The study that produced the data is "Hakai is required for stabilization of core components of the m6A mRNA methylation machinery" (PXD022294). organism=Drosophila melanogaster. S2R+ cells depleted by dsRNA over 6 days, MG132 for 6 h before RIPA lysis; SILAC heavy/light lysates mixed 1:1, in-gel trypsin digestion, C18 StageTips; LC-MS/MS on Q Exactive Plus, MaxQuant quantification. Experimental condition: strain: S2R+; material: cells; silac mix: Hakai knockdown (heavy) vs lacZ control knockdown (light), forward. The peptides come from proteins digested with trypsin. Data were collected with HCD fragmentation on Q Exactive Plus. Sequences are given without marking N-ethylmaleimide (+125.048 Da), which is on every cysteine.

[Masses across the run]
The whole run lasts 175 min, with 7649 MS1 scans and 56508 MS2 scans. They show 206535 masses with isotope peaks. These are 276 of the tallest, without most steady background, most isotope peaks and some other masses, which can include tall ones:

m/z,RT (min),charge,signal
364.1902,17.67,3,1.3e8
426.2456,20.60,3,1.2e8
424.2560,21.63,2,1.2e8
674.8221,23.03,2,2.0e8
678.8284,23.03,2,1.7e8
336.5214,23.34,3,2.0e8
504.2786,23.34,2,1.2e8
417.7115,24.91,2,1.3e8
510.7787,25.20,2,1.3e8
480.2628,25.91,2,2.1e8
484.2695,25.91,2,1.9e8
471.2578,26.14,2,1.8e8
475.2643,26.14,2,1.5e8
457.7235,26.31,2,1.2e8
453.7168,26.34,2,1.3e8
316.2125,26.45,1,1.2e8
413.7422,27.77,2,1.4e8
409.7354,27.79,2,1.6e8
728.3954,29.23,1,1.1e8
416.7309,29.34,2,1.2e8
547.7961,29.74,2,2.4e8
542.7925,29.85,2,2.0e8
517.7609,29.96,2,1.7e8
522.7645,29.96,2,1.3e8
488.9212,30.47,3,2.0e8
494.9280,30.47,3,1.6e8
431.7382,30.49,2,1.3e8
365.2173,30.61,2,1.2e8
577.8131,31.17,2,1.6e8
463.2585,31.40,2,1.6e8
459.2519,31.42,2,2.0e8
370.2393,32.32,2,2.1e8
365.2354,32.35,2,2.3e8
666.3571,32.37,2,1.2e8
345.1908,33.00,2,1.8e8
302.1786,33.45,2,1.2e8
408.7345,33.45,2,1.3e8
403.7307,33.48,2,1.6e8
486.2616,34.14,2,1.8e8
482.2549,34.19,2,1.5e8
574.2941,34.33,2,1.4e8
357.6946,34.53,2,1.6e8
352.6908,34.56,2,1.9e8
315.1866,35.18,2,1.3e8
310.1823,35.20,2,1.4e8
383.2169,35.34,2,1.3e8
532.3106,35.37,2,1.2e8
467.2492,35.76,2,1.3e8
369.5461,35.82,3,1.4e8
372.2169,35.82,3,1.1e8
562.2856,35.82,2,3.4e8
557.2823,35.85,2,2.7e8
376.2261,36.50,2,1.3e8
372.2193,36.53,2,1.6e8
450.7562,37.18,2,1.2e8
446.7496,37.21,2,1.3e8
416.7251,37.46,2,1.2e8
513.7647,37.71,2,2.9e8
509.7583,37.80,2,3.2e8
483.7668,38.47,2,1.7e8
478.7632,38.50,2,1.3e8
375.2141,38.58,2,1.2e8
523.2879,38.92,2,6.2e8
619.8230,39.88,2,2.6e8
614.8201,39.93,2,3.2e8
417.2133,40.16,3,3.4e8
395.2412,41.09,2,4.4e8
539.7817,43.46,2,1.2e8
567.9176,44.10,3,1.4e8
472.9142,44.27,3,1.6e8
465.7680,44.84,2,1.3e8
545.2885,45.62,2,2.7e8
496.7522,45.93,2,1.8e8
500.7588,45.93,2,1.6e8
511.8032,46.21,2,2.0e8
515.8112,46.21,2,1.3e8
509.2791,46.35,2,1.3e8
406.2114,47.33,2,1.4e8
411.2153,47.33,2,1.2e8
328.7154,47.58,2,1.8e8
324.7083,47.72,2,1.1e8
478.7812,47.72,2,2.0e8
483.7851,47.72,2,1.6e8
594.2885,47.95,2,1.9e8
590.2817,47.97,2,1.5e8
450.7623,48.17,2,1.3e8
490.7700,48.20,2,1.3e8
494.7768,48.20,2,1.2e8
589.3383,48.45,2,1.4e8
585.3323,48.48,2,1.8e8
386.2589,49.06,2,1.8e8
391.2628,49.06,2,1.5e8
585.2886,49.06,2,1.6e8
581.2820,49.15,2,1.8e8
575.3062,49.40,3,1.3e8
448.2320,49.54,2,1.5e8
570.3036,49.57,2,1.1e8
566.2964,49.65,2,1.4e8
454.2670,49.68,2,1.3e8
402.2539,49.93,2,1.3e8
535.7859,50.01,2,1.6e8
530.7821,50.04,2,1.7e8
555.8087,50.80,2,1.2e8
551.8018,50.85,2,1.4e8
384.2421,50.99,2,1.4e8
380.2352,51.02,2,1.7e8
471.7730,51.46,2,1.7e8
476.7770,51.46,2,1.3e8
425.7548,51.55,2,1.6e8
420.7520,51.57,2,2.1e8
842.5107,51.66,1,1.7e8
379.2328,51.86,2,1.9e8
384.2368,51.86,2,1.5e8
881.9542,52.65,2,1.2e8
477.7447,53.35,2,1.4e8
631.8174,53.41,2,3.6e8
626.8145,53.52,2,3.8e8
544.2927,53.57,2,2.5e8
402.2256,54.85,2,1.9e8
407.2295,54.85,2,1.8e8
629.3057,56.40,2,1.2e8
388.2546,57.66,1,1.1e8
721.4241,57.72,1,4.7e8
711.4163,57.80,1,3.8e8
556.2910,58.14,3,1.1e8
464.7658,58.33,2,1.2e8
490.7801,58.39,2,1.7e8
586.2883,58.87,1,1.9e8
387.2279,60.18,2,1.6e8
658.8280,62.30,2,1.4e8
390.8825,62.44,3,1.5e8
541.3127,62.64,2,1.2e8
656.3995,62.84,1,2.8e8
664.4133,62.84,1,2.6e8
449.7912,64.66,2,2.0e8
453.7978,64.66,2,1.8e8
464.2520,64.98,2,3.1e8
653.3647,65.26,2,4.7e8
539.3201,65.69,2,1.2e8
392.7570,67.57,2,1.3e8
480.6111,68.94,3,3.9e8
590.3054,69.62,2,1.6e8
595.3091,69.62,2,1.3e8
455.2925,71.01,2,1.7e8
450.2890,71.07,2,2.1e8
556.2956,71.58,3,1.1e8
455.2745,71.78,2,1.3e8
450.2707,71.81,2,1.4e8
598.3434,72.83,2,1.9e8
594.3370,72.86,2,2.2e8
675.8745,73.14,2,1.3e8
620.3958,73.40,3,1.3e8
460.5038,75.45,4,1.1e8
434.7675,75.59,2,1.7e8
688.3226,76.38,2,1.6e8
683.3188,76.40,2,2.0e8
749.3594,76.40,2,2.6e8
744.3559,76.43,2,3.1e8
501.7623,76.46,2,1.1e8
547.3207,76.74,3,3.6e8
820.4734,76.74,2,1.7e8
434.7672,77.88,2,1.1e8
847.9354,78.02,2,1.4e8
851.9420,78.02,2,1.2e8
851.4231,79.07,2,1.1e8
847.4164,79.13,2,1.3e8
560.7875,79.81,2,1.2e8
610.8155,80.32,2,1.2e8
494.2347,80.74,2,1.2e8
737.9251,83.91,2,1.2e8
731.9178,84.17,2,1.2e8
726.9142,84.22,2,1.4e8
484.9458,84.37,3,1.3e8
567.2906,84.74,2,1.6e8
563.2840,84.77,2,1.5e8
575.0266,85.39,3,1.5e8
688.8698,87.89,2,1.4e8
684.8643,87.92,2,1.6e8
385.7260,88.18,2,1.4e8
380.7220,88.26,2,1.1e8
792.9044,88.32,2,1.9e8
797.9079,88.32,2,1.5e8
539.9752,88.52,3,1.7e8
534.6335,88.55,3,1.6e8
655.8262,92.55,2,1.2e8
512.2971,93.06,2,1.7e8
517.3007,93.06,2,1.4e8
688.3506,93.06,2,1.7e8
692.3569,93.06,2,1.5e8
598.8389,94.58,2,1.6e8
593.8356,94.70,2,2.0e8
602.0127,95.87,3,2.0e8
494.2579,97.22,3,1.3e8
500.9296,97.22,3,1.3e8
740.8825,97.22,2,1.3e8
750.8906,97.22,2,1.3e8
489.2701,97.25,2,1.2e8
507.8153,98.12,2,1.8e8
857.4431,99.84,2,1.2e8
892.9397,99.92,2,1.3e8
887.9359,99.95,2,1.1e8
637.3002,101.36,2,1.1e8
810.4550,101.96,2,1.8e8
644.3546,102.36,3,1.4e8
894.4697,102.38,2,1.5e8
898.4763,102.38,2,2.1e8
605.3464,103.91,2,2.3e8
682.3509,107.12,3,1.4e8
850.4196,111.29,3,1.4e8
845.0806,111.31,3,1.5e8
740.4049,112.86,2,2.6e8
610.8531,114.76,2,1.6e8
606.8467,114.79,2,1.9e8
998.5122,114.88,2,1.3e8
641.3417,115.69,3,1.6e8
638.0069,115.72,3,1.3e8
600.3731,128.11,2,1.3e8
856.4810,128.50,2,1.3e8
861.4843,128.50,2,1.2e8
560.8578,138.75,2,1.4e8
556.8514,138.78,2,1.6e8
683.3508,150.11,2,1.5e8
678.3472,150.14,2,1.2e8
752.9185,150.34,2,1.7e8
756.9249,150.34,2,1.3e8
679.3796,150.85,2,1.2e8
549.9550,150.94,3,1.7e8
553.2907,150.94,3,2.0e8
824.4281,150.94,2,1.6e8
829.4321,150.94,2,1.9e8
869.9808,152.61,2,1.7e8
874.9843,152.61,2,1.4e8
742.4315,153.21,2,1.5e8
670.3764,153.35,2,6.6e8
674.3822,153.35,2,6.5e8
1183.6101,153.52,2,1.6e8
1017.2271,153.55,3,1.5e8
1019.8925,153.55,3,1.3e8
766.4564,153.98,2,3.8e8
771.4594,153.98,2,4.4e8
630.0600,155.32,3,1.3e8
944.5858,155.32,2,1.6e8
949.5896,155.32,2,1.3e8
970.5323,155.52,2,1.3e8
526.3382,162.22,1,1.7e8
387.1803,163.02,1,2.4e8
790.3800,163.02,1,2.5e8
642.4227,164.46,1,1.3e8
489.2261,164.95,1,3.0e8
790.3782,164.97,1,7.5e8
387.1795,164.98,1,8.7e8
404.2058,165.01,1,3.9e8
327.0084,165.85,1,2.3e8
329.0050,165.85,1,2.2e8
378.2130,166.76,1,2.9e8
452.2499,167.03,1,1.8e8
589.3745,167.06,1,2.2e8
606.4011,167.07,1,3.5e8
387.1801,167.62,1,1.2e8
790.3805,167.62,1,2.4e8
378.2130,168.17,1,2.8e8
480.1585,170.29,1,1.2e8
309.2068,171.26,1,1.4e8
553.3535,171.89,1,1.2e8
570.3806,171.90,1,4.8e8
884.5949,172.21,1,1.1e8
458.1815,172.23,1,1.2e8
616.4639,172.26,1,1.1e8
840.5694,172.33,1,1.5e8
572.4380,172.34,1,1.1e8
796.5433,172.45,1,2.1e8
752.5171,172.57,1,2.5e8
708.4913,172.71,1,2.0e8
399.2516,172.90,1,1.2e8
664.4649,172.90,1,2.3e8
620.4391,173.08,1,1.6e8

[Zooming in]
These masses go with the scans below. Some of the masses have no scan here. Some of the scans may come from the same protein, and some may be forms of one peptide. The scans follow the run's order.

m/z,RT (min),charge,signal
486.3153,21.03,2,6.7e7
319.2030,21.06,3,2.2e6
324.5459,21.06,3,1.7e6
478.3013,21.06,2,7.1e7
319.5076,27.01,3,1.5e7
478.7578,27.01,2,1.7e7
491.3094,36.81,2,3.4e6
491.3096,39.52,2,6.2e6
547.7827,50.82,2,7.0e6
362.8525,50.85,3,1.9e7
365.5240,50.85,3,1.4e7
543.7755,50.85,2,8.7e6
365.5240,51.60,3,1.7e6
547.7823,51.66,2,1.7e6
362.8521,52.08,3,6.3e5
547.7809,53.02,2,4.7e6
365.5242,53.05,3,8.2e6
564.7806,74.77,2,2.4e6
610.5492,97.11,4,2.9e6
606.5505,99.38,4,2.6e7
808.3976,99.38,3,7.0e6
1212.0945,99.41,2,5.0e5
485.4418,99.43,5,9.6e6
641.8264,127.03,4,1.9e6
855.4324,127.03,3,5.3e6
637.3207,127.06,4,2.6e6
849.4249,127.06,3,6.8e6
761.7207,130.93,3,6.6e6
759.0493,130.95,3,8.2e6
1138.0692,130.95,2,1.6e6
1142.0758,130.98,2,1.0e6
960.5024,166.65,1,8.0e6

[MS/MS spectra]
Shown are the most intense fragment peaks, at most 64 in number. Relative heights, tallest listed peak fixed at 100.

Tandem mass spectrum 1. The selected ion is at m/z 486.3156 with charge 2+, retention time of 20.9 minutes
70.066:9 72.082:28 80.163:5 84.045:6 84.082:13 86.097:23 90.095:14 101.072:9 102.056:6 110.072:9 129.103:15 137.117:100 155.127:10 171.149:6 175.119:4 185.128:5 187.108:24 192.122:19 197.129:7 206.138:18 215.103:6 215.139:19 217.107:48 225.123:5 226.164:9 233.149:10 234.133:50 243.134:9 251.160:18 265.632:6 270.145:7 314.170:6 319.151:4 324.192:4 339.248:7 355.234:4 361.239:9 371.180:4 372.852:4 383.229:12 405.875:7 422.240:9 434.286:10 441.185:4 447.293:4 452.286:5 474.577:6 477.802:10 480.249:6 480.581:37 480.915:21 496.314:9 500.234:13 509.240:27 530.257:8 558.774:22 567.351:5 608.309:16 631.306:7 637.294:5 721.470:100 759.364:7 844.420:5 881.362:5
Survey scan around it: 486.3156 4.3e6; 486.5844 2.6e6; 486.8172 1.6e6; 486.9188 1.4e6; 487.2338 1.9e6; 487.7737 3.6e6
Peaks accounted for: 70.07 [Imm-P], 86.10 [Imm-L/I], 137.12 [y1-H2O+], 155.13 [y1+], 226.16 [y2+], 233.15 [b2-H2O+], 234.13 [b2-NH3+], 251.16 [b2+], 270.15 [PTA internal], 339.25 [y3+], 361.24 [y7++], 383.23 [PTAI internal], 477.80 [prec-NH3++], 496.31 [PTAII internal], 567.35 [PTAIIA internal], 721.47 [y7+]
Call: NK(+8.01)PTAIIAK(+8.01)
Match probability: 98%

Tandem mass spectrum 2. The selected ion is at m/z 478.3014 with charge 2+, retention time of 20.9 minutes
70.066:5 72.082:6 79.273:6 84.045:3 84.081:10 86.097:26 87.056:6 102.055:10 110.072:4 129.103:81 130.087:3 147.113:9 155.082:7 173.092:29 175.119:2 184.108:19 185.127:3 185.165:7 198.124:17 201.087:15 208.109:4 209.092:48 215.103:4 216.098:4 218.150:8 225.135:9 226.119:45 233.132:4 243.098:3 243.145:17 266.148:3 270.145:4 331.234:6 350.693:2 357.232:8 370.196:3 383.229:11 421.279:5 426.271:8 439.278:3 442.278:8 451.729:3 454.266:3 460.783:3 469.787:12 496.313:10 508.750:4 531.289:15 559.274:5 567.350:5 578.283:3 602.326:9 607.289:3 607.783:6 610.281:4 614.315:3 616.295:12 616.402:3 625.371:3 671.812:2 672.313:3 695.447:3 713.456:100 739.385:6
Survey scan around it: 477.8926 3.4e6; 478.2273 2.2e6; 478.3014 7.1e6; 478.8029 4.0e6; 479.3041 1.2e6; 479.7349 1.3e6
Peaks accounted for: 70.07 [Imm-P], 84.08 [Imm-K-NH3], 86.10 [Imm-L/I], 87.06 [a1+], 129.10 [y1-H2O+], 130.09 [y1-NH3+], 147.11 [y1+], 218.15 [y2+], 225.14 [b2-H2O+], 226.12 [b2-NH3+], 243.15 [b2+], 270.15 [PTA internal], 331.23 [y3+], 357.23 [y7++], 383.23 [PTAI internal], 421.28 [y8++], 469.79 [prec-NH3++], 496.31 [PTAII internal], 567.35 [PTAIIA internal], 616.40 [y6+], 625.37 [b6+], 695.45 [y7-H2O+], 713.46 [y7+]
Call: NKPTAIIAK
Match probability: 99%

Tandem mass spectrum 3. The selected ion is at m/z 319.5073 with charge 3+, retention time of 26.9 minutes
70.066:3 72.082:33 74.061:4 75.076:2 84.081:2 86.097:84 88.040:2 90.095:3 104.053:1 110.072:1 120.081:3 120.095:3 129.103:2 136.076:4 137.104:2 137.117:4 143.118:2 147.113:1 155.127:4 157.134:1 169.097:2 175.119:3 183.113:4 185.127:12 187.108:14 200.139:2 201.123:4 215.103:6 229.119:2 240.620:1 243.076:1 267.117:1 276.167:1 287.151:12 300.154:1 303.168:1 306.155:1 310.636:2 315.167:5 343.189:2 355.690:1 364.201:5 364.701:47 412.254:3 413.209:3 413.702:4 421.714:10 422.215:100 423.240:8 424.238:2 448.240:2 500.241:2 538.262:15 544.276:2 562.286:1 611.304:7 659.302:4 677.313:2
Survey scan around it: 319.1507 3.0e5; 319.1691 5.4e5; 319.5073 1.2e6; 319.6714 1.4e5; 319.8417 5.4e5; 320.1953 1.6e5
Peaks accounted for: 72.08 [Imm-V], 86.10 [Imm-L/I], 88.04 [Imm-D], 136.08 [Imm-Y], 185.13 [y1+], 187.11 [DV-CO internal], 201.12 [a2+], 215.10 [DV internal], 229.12 [b2+], 300.15 [y2+], 315.17 [y4++], 364.70 [y5++], 413.21 [y6-H2O++], 413.70 [y6-NH3++], 422.22 [y6++], 544.28 [DVYR(+10.01) internal]
Call: LDVYR(+10.01)DR(+10.01)
Match probability: 95%

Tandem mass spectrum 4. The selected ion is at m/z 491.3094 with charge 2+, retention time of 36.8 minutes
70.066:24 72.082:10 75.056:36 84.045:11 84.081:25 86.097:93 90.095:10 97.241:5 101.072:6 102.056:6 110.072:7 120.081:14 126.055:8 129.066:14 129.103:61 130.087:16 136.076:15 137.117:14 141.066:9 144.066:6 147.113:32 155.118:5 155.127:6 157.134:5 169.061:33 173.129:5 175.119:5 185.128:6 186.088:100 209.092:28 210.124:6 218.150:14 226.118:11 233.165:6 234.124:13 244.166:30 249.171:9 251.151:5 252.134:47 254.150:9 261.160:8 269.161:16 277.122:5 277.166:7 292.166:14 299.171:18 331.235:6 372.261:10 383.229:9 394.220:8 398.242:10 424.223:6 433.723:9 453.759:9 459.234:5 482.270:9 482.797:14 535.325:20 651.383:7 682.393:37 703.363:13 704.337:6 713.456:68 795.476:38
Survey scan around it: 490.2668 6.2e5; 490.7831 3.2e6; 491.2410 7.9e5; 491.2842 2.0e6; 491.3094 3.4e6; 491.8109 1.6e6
Compared with scan 2, the neutral mass is about 26.02 Da heavier. The peaks in common include scan 2's y1+, y2+, y3+ and y7+. Moved by the same mass: that scan's b2+ to 269.16, b6+ to 651.38.
Peaks accounted for: 70.07 [Imm-P], 84.08 [Imm-K-NH3], 86.10 [Imm-L/I], 129.10 [y1-H2O+], 130.09 [y1-NH3+], 141.07 [b1+], 147.11 [y1+], 218.15 [y2+], 251.15 [b2-H2O+], 252.13 [b2-NH3+], 269.16 [b2+], 331.24 [y3+], 383.23 [PTAI internal], 398.24 [KPTA internal], 482.80 [prec-NH3++], 651.38 [b6+], 713.46 [y7+]
Call: (+26.02)-NKPTAIIAK
Match probability: 85%
Other candidates: another sequence or form 15%

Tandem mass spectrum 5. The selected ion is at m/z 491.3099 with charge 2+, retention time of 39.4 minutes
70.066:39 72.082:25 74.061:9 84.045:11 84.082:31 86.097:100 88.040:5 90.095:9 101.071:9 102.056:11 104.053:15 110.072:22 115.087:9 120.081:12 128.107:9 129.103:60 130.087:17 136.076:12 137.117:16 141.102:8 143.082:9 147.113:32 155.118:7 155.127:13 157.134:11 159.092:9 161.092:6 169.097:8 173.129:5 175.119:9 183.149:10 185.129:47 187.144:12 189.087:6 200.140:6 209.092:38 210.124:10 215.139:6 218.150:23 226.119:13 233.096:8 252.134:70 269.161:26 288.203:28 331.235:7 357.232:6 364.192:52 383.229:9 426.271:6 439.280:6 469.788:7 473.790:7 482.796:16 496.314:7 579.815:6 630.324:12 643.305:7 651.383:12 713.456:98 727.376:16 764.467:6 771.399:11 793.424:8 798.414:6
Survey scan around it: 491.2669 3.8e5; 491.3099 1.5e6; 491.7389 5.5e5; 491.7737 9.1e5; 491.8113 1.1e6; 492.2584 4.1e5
The same precursor as scan 4, but 3 min later. The peaks in common include scan 4's b2+, b6+, y1+, y2+, y3+ and y7+.
Peaks accounted for: 70.07 [Imm-P], 74.06 [Imm-T], 84.08 [Imm-K-NH3], 86.10 [Imm-L/I], 129.10 [y1-H2O+], 130.09 [y1-NH3+], 147.11 [y1+], 200.14 [y2-H2O+], 218.15 [y2+], 252.13 [b2-NH3+], 269.16 [b2+], 331.24 [y3+], 357.23 [y7++], 383.23 [PTAI internal], 482.80 [prec-NH3++], 496.31 [PTAII internal], 651.38 [b6+], 713.46 [y7+], 764.47 [b7+]
Call: (+26.02)-NKPTAIIAK
Match probability: 80%
Other candidates: another sequence or form 20%

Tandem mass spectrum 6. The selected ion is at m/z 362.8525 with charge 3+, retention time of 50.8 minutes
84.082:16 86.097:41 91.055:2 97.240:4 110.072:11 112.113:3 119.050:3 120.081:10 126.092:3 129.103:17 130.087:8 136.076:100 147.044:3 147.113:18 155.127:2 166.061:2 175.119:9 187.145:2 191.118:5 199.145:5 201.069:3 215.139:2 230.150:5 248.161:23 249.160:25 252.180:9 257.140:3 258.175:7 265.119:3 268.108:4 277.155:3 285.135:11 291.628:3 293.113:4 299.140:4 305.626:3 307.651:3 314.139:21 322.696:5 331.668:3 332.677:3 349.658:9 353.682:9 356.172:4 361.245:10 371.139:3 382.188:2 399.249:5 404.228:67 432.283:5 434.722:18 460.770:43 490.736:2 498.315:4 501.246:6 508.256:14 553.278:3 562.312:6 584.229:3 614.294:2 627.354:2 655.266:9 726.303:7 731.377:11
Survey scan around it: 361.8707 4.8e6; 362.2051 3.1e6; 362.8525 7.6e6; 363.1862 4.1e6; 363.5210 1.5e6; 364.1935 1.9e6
Peaks accounted for: 84.08 [Imm-K-NH3], 86.10 [Imm-L/I], 110.07 [Imm-H], 120.08 [Imm-F], 129.10 [y1-H2O+], 130.09 [y1-NH3+], 147.11 [y1+], 191.12 [a2+], 230.15 [y2-H2O+], 248.16 [y2+], 356.17 [b3+], 361.25 [y3+], 371.14 [CAA internal], 432.28 [y4+], 434.72 [y7++], 508.26 [y8++], 584.23 [b4+], 655.27 [b5+], 726.30 [b6+], 731.38 [y6+]
Call: AFHCAAITK
Match probability: 99%

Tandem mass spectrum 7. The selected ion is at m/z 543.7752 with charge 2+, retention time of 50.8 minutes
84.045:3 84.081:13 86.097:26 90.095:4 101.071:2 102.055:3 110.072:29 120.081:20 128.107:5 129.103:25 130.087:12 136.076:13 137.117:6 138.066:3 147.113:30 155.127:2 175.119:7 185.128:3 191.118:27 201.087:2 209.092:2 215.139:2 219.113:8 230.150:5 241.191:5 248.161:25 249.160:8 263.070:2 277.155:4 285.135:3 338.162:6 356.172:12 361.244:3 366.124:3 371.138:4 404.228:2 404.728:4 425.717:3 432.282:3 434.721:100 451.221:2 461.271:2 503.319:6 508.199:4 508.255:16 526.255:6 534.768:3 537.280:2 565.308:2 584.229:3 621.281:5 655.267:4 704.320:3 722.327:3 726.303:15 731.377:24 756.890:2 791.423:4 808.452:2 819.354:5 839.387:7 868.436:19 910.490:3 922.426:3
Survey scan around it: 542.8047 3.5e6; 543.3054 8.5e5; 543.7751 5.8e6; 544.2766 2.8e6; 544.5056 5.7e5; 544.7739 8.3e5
Same neutral mass as scan 6, in a different charge state and at about the same time. The peaks in common include that scan's b6+, y1+, y2+, y3+, y4+, y6+, y7++ and y8++.
Peaks accounted for: 84.08 [Imm-K-NH3], 86.10 [Imm-L/I], 110.07 [Imm-H], 120.08 [Imm-F], 129.10 [y1-H2O+], 130.09 [y1-NH3+], 147.11 [y1+], 185.13 [AI internal], 191.12 [a2+], 215.14 [IT internal], 219.11 [b2+], 230.15 [y2-H2O+], 248.16 [y2+], 285.14 [FH internal], 338.16 [b3-H2O+], 356.17 [b3+], 361.24 [y3+], 366.12 [HC internal], 371.14 [CAA internal], 425.72 [y7-H2O++], 432.28 [y4+], 434.72 [y7++], 503.32 [y5+], 508.20 [HCAA internal], 508.26 [y8++], 534.77 [prec-H2O++], 584.23 [b4+], 655.27 [b5+], 726.30 [b6+], 731.38 [y6+], 839.39 [b7+], 868.44 [y7+], 922.43 [b8-H2O+]
Call: AFHCAAITK
Match probability: 99%

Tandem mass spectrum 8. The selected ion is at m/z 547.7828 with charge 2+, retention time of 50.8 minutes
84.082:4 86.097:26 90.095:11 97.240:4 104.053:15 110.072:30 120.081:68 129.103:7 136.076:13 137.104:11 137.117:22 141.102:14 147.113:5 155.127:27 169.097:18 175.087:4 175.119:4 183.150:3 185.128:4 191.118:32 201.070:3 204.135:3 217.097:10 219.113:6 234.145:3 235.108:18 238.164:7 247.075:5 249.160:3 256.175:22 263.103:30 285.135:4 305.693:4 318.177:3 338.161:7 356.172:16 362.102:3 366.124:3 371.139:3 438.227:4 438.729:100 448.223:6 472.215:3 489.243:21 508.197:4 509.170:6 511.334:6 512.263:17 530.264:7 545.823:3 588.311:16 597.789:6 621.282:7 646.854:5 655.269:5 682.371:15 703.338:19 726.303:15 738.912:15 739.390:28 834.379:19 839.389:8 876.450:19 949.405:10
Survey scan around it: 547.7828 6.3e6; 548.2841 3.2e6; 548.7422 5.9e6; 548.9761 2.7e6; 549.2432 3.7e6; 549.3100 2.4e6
Compared with scan 7, this peptide measures about 8.02 Da heavier. The peaks in common include scan 7's b2+, b3+, b5+, b6+ and b7+. Moved by the same mass: that scan's y1+ to 155.13, y2+ to 256.18, y5+ to 511.33, y6+ to 739.39, y7+ to 876.45.
Peaks accounted for: 86.10 [Imm-L/I], 110.07 [Imm-H], 120.08 [Imm-F], 137.12 [y1-H2O+], 155.13 [y1+], 185.13 [AI internal], 191.12 [a2+], 219.11 [b2+], 238.16 [y2-H2O+], 256.18 [y2+], 285.14 [FH internal], 338.16 [b3-H2O+], 356.17 [b3+], 366.12 [HC internal], 371.14 [CAA internal], 438.73 [y7++], 508.20 [HCAA internal], 511.33 [y5+], 512.26 [y8++], 655.27 [b5+], 726.30 [b6+], 739.39 [y6+], 839.39 [b7+], 876.45 [y7+]
Call: AFHCAAITK(+8.01)
Match probability: 99%

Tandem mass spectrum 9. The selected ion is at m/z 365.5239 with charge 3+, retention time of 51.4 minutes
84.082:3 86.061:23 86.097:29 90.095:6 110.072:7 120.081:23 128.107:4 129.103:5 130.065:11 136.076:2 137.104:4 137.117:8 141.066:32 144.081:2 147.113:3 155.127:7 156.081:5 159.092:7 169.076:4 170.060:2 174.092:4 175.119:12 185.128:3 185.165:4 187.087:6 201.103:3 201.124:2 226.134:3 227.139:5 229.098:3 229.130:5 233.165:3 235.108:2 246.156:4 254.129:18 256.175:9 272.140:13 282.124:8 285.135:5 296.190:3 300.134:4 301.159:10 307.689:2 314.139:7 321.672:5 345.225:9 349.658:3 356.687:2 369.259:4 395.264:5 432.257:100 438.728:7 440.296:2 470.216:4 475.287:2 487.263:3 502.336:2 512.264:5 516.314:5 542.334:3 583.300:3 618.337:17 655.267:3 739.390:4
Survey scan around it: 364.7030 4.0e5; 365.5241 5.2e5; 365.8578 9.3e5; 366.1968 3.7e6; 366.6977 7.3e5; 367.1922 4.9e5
The same neutral mass as scan 8, in a different charge state. Recurring here: that scan's b5+, y1+, y2+, y6+, y7++ and y8++.
Peaks accounted for: 86.10 [Imm-L/I], 110.07 [Imm-H], 120.08 [Imm-F], 137.12 [y1-H2O+], 155.13 [y1+], 201.10 [b2-H2O+], 256.18 [y2+], 369.26 [y3+], 438.73 [y7++], 440.30 [y4+], 512.26 [y8++], 655.27 [b5+], 739.39 [y6+]
Call: AFHCAAITK(+8.01)
Match probability: 95%

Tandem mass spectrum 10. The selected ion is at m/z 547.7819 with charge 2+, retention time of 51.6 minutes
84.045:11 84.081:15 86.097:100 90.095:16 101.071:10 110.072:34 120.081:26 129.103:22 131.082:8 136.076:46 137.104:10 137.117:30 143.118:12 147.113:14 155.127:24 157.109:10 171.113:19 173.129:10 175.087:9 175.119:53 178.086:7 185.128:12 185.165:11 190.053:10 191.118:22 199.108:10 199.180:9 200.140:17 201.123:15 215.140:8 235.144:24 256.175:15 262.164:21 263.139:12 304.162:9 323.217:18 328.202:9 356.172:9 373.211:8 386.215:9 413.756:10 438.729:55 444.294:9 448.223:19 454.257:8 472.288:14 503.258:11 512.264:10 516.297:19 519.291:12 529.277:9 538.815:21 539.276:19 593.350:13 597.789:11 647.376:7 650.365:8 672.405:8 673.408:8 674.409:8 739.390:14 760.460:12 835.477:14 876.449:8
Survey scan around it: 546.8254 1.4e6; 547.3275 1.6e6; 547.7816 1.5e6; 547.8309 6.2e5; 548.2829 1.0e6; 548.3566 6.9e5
The same neutral mass as scan 9, in a different charge state and at about the same time. The peaks in common include scan 9's y1+, y2+, y6+, y7++ and y8++.
Peaks accounted for: 86.10 [Imm-L/I], 110.07 [Imm-H], 120.08 [Imm-F], 137.12 [y1-H2O+], 155.13 [y1+], 191.12 [a2+], 256.18 [y2+], 356.17 [b3+], 438.73 [y7++], 503.26 [y8-H2O++], 512.26 [y8++], 739.39 [y6+], 876.45 [y7+]
Call: AFHCAAITK(+8.01)
Match probability: 99%

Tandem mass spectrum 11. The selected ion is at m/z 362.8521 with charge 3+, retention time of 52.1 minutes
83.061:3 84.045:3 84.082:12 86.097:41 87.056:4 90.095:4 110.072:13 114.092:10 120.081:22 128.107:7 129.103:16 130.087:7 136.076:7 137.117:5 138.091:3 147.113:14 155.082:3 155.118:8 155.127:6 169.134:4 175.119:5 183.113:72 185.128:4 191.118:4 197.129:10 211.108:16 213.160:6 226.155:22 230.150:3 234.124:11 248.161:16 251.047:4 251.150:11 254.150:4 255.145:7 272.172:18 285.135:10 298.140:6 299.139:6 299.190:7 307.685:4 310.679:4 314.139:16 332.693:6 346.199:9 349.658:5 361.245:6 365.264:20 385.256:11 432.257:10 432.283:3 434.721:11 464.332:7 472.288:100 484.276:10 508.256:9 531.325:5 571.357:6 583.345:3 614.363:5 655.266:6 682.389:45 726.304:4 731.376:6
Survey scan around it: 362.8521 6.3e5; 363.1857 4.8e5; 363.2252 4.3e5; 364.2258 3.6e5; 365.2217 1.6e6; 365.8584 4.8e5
The same precursor as scan 6. Shared peaks include scan 6's b6+, y1+, y2+, y3+, y4+, y6+, y7++ and y8++.
Peaks accounted for: 84.08 [Imm-K-NH3], 86.10 [Imm-L/I], 110.07 [Imm-H], 120.08 [Imm-F], 129.10 [y1-H2O+], 130.09 [y1-NH3+], 147.11 [y1+], 191.12 [a2+], 230.15 [y2-H2O+], 248.16 [y2+], 361.25 [y3+], 432.28 [y4+], 434.72 [y7++], 508.26 [y8++], 655.27 [b5+], 726.30 [b6+], 731.38 [y6+]
Call: AFHCAAITK
Match probability: 99%

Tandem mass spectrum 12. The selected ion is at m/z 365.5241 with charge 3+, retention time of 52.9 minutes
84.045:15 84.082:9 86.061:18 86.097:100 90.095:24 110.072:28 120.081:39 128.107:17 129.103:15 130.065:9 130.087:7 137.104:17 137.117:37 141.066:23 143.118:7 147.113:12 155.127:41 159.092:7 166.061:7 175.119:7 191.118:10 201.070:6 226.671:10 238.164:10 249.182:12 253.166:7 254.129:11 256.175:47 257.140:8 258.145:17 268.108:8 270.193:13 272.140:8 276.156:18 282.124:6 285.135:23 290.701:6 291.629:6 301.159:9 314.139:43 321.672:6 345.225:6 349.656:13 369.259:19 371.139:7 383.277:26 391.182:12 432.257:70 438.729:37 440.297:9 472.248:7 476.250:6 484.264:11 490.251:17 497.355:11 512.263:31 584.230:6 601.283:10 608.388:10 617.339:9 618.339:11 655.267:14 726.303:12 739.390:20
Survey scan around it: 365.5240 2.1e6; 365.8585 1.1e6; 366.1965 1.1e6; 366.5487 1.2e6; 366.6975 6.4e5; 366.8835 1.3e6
Same neutral mass as scan 8, in a different charge state, but 2 min later. The peaks in common include that scan's b5+, b6+, y1+, y2+, y6+, y7++ and y8++.
Peaks accounted for: 86.10 [Imm-L/I], 110.07 [Imm-H], 120.08 [Imm-F], 137.12 [y1-H2O+], 155.13 [y1+], 191.12 [a2+], 238.16 [y2-H2O+], 256.18 [y2+], 369.26 [y3+], 371.14 [CAA internal], 438.73 [y7++], 440.30 [y4+], 512.26 [y8++], 584.23 [b4+], 655.27 [b5+], 726.30 [b6+], 739.39 [y6+]
Call: AFHCAAITK(+8.01)
Match probability: 99%

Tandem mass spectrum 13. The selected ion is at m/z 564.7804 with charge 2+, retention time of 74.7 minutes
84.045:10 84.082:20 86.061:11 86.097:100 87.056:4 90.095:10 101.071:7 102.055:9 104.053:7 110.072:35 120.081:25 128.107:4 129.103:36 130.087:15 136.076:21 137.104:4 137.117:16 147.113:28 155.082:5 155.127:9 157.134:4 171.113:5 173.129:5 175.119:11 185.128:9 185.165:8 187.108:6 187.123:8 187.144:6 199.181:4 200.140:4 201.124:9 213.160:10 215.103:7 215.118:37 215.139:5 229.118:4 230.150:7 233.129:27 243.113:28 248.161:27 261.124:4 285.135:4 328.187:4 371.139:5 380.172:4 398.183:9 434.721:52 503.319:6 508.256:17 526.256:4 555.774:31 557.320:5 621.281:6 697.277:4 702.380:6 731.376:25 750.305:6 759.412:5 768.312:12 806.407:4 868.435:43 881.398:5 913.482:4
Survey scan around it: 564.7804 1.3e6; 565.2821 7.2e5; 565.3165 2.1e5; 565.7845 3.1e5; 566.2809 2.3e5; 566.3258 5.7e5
Compared with scan 7, the neutral mass is about 42.01 Da heavier. Shared peaks include scan 7's y1+, y2+, y5+, y6+, y7+, y7++ and y8++. Moved by the same mass: that scan's b2+ to 261.12, b3+ to 398.18, b5+ to 697.28, b6+ to 768.31, b7+ to 881.40.
Peaks accounted for: 84.08 [Imm-K-NH3], 86.06 [a1+], 86.10 [Imm-L/I], 110.07 [Imm-H], 120.08 [Imm-F], 129.10 [y1-H2O+], 130.09 [y1-NH3+], 147.11 [y1+], 157.13 [AI-CO internal], 185.13 [AI internal], 187.14 [IT-CO internal], 215.14 [IT internal], 230.15 [y2-H2O+], 233.13 [a2+], 243.11 [b2-H2O+], 248.16 [y2+], 261.12 [b2+], 285.14 [FH internal], 371.14 [CAA internal], 380.17 [b3-H2O+], 398.18 [b3+], 434.72 [y7++], 503.32 [y5+], 508.26 [y8++], 555.77 [prec-H2O++], 697.28 [b5+], 731.38 [y6+], 750.31 [b6-H2O+], 768.31 [b6+], 868.44 [y7+], 881.40 [b7+]
Call: (+42.01)-AFHCAAITK
Match probability: 75%
Other candidates: another sequence or form 25%

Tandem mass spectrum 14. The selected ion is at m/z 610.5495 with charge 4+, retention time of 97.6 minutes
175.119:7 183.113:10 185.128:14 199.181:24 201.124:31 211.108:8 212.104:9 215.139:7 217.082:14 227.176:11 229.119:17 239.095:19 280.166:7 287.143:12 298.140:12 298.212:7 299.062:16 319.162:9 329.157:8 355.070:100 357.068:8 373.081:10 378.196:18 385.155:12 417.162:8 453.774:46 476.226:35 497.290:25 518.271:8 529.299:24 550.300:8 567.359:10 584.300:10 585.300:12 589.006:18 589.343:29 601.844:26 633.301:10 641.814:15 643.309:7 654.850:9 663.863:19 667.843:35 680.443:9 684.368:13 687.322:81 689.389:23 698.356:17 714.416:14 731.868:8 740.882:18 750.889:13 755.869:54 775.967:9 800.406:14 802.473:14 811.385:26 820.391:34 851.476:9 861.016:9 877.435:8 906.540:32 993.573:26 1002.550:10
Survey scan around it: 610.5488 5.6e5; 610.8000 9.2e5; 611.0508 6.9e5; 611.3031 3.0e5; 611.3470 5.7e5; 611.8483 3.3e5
Peaks accounted for: 287.14 [b5++], 319.16 [y3+], 329.16 [b3+], 476.23 [b4+], 518.27 [y9-H2O++], 529.30 [y5+], 584.30 [y10++], 633.30 [y11-NH3++], 641.81 [y11++], 687.32 [b6+], 698.36 [y12++], 714.42 [y7+], 755.87 [y13++], 800.41 [b7+], 811.39 [y14-H2O++], 820.39 [y14++], 851.48 [y8+]
Call: GRDFPNIEDLDNW(+15.99)HGKPLGDK
Match probability: 75%
Other candidates: another sequence or form 25%

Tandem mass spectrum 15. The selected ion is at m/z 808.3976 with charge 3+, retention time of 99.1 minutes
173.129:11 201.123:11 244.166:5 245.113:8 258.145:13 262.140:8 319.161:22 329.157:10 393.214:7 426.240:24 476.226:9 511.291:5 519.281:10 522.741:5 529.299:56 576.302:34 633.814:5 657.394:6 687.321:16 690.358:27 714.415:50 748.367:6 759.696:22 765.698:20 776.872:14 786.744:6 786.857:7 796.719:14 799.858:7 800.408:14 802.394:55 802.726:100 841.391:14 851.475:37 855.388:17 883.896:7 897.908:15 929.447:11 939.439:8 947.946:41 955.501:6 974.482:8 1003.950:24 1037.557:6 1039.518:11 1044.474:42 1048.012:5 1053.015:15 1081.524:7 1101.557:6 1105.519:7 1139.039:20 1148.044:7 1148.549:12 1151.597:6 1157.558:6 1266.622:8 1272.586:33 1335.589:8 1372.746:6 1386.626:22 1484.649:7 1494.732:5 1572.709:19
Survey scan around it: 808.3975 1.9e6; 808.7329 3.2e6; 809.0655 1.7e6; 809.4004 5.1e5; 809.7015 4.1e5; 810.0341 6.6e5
Peaks accounted for: 245.11 [y2-NH3+], 262.14 [y2+], 319.16 [y3+], 329.16 [b3+], 426.24 [y8++], 476.23 [b4+], 511.29 [y5-H2O+], 519.28 [y9++], 522.74 [b9++], 529.30 [y5+], 576.30 [y10++], 633.81 [y11++], 657.39 [y6+], 687.32 [b6+], 690.36 [y12++], 714.42 [y7+], 786.86 [b13++], 800.41 [b7+], 802.39 [prec-H2O+++], 802.73 [prec-NH3+++], 851.48 [y8+], 855.39 [b14++], 883.90 [b15++], 929.45 [b8+], 939.44 [b16-NH3++], 947.95 [b16++], 974.48 [y17++], 1037.56 [y9+], 1044.47 [b9+], 1048.01 [y18++], 1053.02 [b18++], 1081.52 [b19++], 1139.04 [b20++], 1151.60 [y10+], 1157.56 [b10+], 1266.62 [y11+], 1272.59 [b11+], 1386.63 [b12+], 1494.73 [y13+], 1572.71 [b13+]
Call: GRDFPNIEDLDNWHGKPLGDK
Match probability: 99%

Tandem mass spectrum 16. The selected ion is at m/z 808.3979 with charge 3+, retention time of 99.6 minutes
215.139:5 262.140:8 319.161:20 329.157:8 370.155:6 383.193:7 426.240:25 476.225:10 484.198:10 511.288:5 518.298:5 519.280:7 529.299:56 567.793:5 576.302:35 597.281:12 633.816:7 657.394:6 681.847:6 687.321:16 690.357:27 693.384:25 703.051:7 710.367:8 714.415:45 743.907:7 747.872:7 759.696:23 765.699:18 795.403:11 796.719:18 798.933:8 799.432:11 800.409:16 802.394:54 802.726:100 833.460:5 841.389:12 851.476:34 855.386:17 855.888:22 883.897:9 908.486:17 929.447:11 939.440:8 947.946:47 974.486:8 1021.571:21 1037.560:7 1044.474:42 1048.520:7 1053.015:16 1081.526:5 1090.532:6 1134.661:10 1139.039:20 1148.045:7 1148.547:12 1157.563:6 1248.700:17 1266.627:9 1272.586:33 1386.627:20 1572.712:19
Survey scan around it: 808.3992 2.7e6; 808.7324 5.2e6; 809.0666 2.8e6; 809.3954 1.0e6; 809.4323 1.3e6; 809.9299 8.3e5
Same precursor as scan 15 and at about the same time. Shared peaks include scan 15's y8++, y9+, y9++, y10++, y11+, y11++, y12++ and y17++.
Peaks accounted for: 262.14 [y2+], 319.16 [y3+], 329.16 [b3+], 383.19 [PLGD internal], 426.24 [y8++], 476.23 [b4+], 511.29 [y5-H2O+], 519.28 [y9++], 529.30 [y5+], 567.79 [y10-NH3++], 576.30 [y10++], 633.82 [y11++], 657.39 [y6+], 681.85 [y12-NH3++], 687.32 [b6+], 690.36 [y12++], 714.42 [y7+], 747.87 [y13++], 800.41 [b7+], 802.39 [prec-H2O+++], 802.73 [prec-NH3+++], 833.46 [y8-H2O+], 851.48 [y8+], 855.39 [b14++], 855.89 [b14++ M+1], 883.90 [b15++], 929.45 [b8+], 939.44 [b16-NH3++], 947.95 [b16++], 974.49 [y17++], 1037.56 [y9+], 1044.47 [b9+], 1053.02 [b18++], 1081.53 [b19++], 1139.04 [b20++], 1157.56 [b10+], 1266.63 [y11+], 1272.59 [b11+], 1386.63 [b12+], 1572.71 [b13+]
Call: GRDFPNIEDLDNWHGKPLGDK
Match probability: 99%

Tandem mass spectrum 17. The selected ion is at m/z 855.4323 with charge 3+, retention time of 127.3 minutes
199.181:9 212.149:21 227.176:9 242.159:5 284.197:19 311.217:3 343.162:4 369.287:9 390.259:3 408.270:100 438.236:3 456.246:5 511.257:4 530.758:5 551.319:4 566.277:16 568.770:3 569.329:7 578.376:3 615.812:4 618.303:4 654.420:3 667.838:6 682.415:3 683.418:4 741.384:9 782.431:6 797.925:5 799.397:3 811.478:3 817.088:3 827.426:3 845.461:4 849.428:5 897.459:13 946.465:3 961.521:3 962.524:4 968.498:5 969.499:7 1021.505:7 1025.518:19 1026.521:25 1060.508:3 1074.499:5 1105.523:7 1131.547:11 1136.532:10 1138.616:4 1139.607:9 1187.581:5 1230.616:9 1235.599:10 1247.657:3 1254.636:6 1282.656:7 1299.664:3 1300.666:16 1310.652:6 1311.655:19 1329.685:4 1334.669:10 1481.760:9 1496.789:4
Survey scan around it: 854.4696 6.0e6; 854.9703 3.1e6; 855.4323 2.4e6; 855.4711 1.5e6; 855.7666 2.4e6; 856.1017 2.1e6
Peaks accounted for: 242.16 [y2+], 511.26 [y9++], 530.76 [b9++], 566.28 [b10++], 568.77 [y10++], 615.81 [b11++], 618.30 [y11++], 667.84 [y12++], 799.40 [b7+], 817.09 [y22+++], 827.43 [y7+], 849.43 [prec-H2O+++], 946.47 [b8+], 1021.51 [y9+], 1060.51 [b9+], 1105.52 [b20++], 1131.55 [b10+], 1136.53 [y10+], 1230.62 [b11+], 1235.60 [y11+], 1329.69 [b12+], 1334.67 [y12+]
Call: DR(+10.01)LEAFGFNAVVVDGHDVEELSK(+8.01)
Match probability: 99%

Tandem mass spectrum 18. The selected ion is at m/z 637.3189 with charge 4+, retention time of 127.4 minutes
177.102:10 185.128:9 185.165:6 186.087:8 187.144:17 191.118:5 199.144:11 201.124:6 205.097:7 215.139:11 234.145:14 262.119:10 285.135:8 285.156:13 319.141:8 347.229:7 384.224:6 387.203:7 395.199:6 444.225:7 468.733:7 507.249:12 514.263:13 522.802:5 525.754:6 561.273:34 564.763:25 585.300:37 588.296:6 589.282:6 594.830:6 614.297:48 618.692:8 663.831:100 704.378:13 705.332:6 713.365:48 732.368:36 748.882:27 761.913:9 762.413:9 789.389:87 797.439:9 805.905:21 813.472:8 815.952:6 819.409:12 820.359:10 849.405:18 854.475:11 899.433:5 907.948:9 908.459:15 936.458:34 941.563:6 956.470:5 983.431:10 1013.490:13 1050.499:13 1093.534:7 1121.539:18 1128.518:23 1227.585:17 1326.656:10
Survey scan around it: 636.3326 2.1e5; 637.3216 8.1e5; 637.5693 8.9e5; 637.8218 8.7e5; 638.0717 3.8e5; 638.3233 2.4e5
Peaks accounted for: 177.10 [FG-CO internal], 186.09 [NA internal], 199.14 [VV internal], 201.12 [LS internal], 205.10 [FG internal], 234.15 [y2+], 262.12 [FN internal], 285.16 [NAV internal], 319.14 [GFN internal], 347.23 [y3+], 384.22 [NAVV internal], 395.20 [b7++], 468.73 [b8++], 507.25 [y9++], 514.26 [b4+], 525.75 [b9++], 561.27 [b10++], 564.76 [y10++], 585.30 [b5+], 614.30 [y11++], 663.83 [y12++], 704.38 [y6+], 713.37 [y13++], 732.37 [b6+], 748.88 [y14++], 789.39 [b7+], 805.91 [y15++], 819.41 [y7+], 899.43 [y17-NH3++], 907.95 [y17++], 908.46 [a8+], 936.46 [b8+], 956.47 [y8+], 1013.49 [y9+], 1050.50 [b9+], 1121.54 [b10+], 1128.52 [y10+], 1227.59 [y11+], 1326.66 [y12+]
Call: DRLEAFGFNAVVVDGHDVEELSK
Match probability: 99%

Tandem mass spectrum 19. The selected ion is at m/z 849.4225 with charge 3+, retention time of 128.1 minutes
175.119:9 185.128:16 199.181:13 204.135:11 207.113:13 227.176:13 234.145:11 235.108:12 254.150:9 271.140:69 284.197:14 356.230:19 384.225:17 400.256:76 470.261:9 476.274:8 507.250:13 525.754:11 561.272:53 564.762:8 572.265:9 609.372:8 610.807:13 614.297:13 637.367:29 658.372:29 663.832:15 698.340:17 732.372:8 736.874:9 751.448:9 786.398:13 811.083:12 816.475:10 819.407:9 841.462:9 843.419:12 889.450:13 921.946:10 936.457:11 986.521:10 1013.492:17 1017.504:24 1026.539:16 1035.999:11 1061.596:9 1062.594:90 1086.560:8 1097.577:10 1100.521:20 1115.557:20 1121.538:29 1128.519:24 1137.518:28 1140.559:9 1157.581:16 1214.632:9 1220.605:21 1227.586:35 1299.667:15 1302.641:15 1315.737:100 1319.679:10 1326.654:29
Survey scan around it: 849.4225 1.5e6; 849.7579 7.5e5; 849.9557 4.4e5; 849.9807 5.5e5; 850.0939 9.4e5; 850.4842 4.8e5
Same neutral mass as scan 18, at another charge. The peaks in common include scan 18's y9+, y9++, y10+, y10++, y11+, y11++, y12+ and y12++.
Peaks accounted for: 234.15 [y2+], 384.23 [NAVV internal], 476.27 [y4+], 507.25 [y9++], 525.75 [b9++], 561.27 [b10++], 564.76 [y10++], 610.81 [b11++], 614.30 [y11++], 663.83 [y12++], 732.37 [b6+], 811.08 [y22+++], 819.41 [y7+], 843.42 [prec-H2O+++], 921.95 [b17++], 936.46 [b8+], 1013.49 [y9+], 1036.00 [b19++], 1100.52 [b20++], 1121.54 [b10+], 1128.52 [y10+], 1220.61 [b11+], 1227.59 [y11+], 1302.64 [b12-NH3+], 1319.68 [b12+], 1326.65 [y12+]
Call: DRLEAFGFNAVVVDGHDVEELSK
Match probability: 99%

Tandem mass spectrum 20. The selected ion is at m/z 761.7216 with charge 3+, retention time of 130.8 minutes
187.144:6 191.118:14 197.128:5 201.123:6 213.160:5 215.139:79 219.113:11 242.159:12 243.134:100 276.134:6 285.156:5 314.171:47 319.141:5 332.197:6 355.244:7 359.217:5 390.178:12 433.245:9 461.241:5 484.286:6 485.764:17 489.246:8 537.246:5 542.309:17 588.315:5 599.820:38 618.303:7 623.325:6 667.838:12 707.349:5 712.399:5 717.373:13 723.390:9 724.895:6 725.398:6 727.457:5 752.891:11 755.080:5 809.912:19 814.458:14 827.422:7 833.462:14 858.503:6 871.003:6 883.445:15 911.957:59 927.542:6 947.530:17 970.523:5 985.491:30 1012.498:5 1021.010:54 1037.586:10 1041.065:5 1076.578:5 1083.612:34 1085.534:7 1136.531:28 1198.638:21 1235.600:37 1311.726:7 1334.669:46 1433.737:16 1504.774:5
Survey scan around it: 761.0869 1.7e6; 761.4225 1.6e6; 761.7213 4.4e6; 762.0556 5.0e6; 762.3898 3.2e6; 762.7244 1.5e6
Relative to scan 17, this peptide measures about 281.13 Da lighter. The peaks in common include scan 17's y2+, y7+, y10+, y11+, y11++, y12+ and y12++.
Peaks accounted for: 191.12 [AF-CO internal], 201.12 [LS internal], 215.14 [a2+], 219.11 [AF internal], 242.16 [y2+], 243.13 [b2+], 276.13 [AFG internal], 285.16 [NAV internal], 314.17 [b3+], 319.14 [GFN internal], 355.24 [y3+], 390.18 [GFNA internal], 433.25 [a4+], 461.24 [b4+], 484.29 [y4+], 618.30 [y11++], 667.84 [y12++], 712.40 [y6+], 717.37 [y13++], 752.89 [y14++], 809.91 [y15++], 827.42 [y7+], 883.45 [y16++], 911.96 [y17++], 985.49 [y18++], 1012.50 [b19-H2O++], 1021.01 [y19++], 1085.53 [y20++], 1136.53 [y10+], 1235.60 [y11+], 1334.67 [y12+], 1433.74 [y13+], 1504.77 [y14+]
Call: LEAFGFNAVVVDGHDVEELSK(+8.01)
Match probability: 99%

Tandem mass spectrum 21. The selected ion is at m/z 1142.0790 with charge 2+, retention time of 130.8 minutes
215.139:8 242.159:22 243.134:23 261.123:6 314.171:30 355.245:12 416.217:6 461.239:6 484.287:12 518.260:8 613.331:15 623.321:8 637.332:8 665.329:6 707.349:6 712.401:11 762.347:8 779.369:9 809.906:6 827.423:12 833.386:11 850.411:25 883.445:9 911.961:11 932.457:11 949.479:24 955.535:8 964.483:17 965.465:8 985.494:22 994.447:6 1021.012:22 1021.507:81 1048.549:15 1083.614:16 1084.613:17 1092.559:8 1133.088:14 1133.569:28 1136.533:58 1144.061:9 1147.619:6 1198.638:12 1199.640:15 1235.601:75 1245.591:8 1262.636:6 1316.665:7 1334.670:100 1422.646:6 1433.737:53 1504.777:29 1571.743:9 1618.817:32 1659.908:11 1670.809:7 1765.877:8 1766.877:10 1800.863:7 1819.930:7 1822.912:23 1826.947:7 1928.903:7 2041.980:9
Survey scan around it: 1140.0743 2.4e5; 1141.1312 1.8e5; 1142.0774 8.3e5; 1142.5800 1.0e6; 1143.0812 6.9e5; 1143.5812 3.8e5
Same neutral mass as scan 20, in a different charge state and at about the same time. Recurring here: that scan's y12+, y13+, y14+, y15++, y16++, y17++, y18++ and y19++.
Peaks accounted for: 215.14 [a2+], 242.16 [y2+], 243.13 [b2+], 314.17 [b3+], 355.25 [y3+], 461.24 [b4+], 484.29 [y4+], 518.26 [b5+], 613.33 [y5+], 637.33 [a6+], 665.33 [b6+], 712.40 [y6+], 762.35 [b7-NH3+], 779.37 [b7+], 809.91 [y15++], 827.42 [y7+], 833.39 [b8-NH3+], 850.41 [b8+], 883.45 [y16++], 911.96 [y17++], 932.46 [b9-NH3+], 949.48 [b9+], 964.48 [y8+], 985.49 [y18++], 1021.01 [y19++], 1021.51 [y9+], 1048.55 [b10+], 1133.57 [prec-NH3++], 1136.53 [y10+], 1147.62 [b11+], 1235.60 [y11+], 1262.64 [b12+], 1316.67 [y12-H2O+], 1334.67 [y12+], 1433.74 [y13+], 1504.78 [y14+], 1571.74 [b15+], 1618.82 [y15+], 1670.81 [b16+], 1765.88 [y16+], 1766.88 [y16+ M+1], 1822.91 [y17+], 1928.90 [b18+], 2041.98 [b19+]
Call: LEAFGFNAVVVDGHDVEELSK(+8.01)
Match probability: 99%

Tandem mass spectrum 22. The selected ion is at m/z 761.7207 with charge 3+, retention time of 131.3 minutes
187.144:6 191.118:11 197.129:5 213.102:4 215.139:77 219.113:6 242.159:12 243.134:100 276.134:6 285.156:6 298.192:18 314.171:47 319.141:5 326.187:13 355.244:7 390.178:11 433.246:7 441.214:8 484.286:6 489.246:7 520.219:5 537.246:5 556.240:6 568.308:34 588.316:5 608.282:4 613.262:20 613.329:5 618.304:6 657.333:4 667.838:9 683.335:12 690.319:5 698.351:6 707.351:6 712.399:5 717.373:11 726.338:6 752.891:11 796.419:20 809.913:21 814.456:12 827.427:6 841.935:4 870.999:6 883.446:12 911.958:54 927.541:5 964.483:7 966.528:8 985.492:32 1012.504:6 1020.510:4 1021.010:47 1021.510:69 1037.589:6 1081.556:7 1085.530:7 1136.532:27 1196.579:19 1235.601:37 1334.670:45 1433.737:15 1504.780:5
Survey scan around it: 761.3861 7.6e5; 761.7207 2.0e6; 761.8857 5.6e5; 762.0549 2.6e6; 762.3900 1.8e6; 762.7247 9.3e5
Same precursor as scan 20 and at about the same time. The peaks in common include scan 20's y14+, y14++, y15++, y16++, y17++, y18++, y19++ and y20++.
Peaks accounted for: 191.12 [AF-CO internal], 215.14 [a2+], 219.11 [AF internal], 242.16 [y2+], 243.13 [b2+], 276.13 [AFG internal], 285.16 [NAV internal], 314.17 [b3+], 319.14 [GFN internal], 355.24 [y3+], 390.18 [GFNA internal], 484.29 [y4+], 613.33 [y5+], 618.30 [y11++], 657.33 [y18+++], 667.84 [y12++], 712.40 [y6+], 717.37 [y13++], 752.89 [y14++], 809.91 [y15++], 827.43 [y7+], 883.45 [y16++], 911.96 [y17++], 964.48 [y8+], 985.49 [y18++], 1021.01 [y19++], 1021.51 [y9+], 1085.53 [y20++], 1136.53 [y10+], 1235.60 [y11+], 1334.67 [y12+], 1433.74 [y13+], 1504.78 [y14+]
Call: LEAFGFNAVVVDGHDVEELSK(+8.01)
Match probability: 99%

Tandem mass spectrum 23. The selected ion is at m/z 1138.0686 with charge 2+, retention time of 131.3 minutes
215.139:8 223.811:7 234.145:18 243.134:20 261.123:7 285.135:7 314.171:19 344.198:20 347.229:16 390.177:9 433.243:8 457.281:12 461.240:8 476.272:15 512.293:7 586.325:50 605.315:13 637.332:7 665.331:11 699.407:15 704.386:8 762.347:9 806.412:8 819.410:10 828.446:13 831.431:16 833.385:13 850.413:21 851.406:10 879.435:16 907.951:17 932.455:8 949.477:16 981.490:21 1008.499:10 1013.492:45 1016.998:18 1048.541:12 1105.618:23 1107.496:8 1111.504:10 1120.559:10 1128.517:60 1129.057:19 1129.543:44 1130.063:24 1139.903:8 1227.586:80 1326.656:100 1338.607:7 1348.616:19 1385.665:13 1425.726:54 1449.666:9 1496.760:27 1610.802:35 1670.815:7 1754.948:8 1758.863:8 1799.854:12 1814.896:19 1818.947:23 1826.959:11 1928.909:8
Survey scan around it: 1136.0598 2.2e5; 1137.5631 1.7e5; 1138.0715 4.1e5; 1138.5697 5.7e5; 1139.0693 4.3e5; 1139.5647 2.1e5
Compared with scan 22, this peptide measures about 8.02 Da lighter. Shared peaks include that scan's b2+ and b3+. Shifted by that mass: scan 22's y2+ to 234.15, y3+ to 347.23, y4+ to 476.27, y5+ to 605.32, y6+ to 704.39.
Peaks accounted for: 215.14 [a2+], 234.15 [y2+], 243.13 [b2+], 314.17 [b3+], 347.23 [y3+], 390.18 [GFNA internal], 433.24 [a4+], 461.24 [b4+], 476.27 [y4+], 605.32 [y5+], 637.33 [a6+], 665.33 [b6+], 704.39 [y6+], 762.35 [b7-NH3+], 819.41 [y7+], 833.39 [b8-NH3+], 850.41 [b8+], 879.44 [y16++], 907.95 [y17++], 932.46 [b9-NH3+], 949.48 [b9+], 981.49 [y18++], 1008.50 [y19-NH3++], 1013.49 [y9+], 1017.00 [y19++], 1048.54 [b10+], 1128.52 [y10+], 1129.06 [prec-H2O++], 1129.54 [prec-NH3++], 1227.59 [y11+], 1326.66 [y12+], 1425.73 [y13+], 1496.76 [y14+], 1610.80 [y15+], 1670.82 [b16+], 1799.85 [b17+], 1814.90 [y17+], 1928.91 [b18+]
Call: LEAFGFNAVVVDGHDVEELSK
Match probability: 99%

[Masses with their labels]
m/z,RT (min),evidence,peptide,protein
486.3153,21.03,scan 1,NK(+8.01)PTAIIAK(+8.01),Tkt
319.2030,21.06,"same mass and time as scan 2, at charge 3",NKPTAIIAK,Tkt
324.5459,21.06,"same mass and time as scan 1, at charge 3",NK(+8.01)PTAIIAK(+8.01),Tkt
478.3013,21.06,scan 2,NKPTAIIAK,Tkt
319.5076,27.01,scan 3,LDVYR(+10.01)DR(+10.01),Tkt
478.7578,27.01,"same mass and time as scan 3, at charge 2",LDVYR(+10.01)DR(+10.01),Tkt
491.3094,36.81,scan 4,(+26.02)-NKPTAIIAK,Tkt
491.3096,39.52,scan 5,(+26.02)-NKPTAIIAK (uncertain),"Tkt, if the peptide is right"
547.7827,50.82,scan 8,AFHCAAITK(+8.01),Tkt
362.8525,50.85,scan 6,AFHCAAITK,Tkt
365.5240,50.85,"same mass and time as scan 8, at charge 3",AFHCAAITK(+8.01),Tkt
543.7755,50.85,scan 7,AFHCAAITK,Tkt
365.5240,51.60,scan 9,AFHCAAITK(+8.01),Tkt
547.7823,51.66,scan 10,AFHCAAITK(+8.01),Tkt
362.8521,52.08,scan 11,AFHCAAITK,Tkt
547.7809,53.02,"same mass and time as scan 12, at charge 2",AFHCAAITK(+8.01),Tkt
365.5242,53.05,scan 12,AFHCAAITK(+8.01),Tkt
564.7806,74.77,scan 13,(+42.01)-AFHCAAITK (uncertain),"Tkt, if the peptide is right"
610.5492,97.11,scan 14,GRDFPNIEDLDNW(+15.99)HGKPLGDK (uncertain),"Tkt, if the peptide is right"
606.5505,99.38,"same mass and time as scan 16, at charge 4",GRDFPNIEDLDNWHGKPLGDK,Tkt
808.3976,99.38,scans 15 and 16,GRDFPNIEDLDNWHGKPLGDK,Tkt
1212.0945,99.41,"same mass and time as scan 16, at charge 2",GRDFPNIEDLDNWHGKPLGDK,Tkt
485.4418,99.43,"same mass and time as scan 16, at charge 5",GRDFPNIEDLDNWHGKPLGDK,Tkt
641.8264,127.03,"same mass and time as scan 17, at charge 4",DR(+10.01)LEAFGFNAVVVDGHDVEELSK(+8.01),Tkt
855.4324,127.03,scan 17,DR(+10.01)LEAFGFNAVVVDGHDVEELSK(+8.01),Tkt
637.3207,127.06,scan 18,DRLEAFGFNAVVVDGHDVEELSK,Tkt
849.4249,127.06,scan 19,DRLEAFGFNAVVVDGHDVEELSK,Tkt
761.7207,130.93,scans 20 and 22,LEAFGFNAVVVDGHDVEELSK(+8.01),Tkt
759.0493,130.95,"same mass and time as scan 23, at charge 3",LEAFGFNAVVVDGHDVEELSK,Tkt
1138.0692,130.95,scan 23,LEAFGFNAVVVDGHDVEELSK,Tkt
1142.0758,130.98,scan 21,LEAFGFNAVVVDGHDVEELSK(+8.01),Tkt
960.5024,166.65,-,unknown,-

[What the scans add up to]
- Scans 1, 2, 3, 4, 6, 7, 8, 9, 10, 11, 12, 15, 16, 17, 18, 19, 20, 21, 22 and 23: 6 peptides of transketolase (Tkt, Q9VHN7). These scans cover residues 198-243 and 247-267 of its 626 residues. Scans 5, 13 and 14 may belong here too.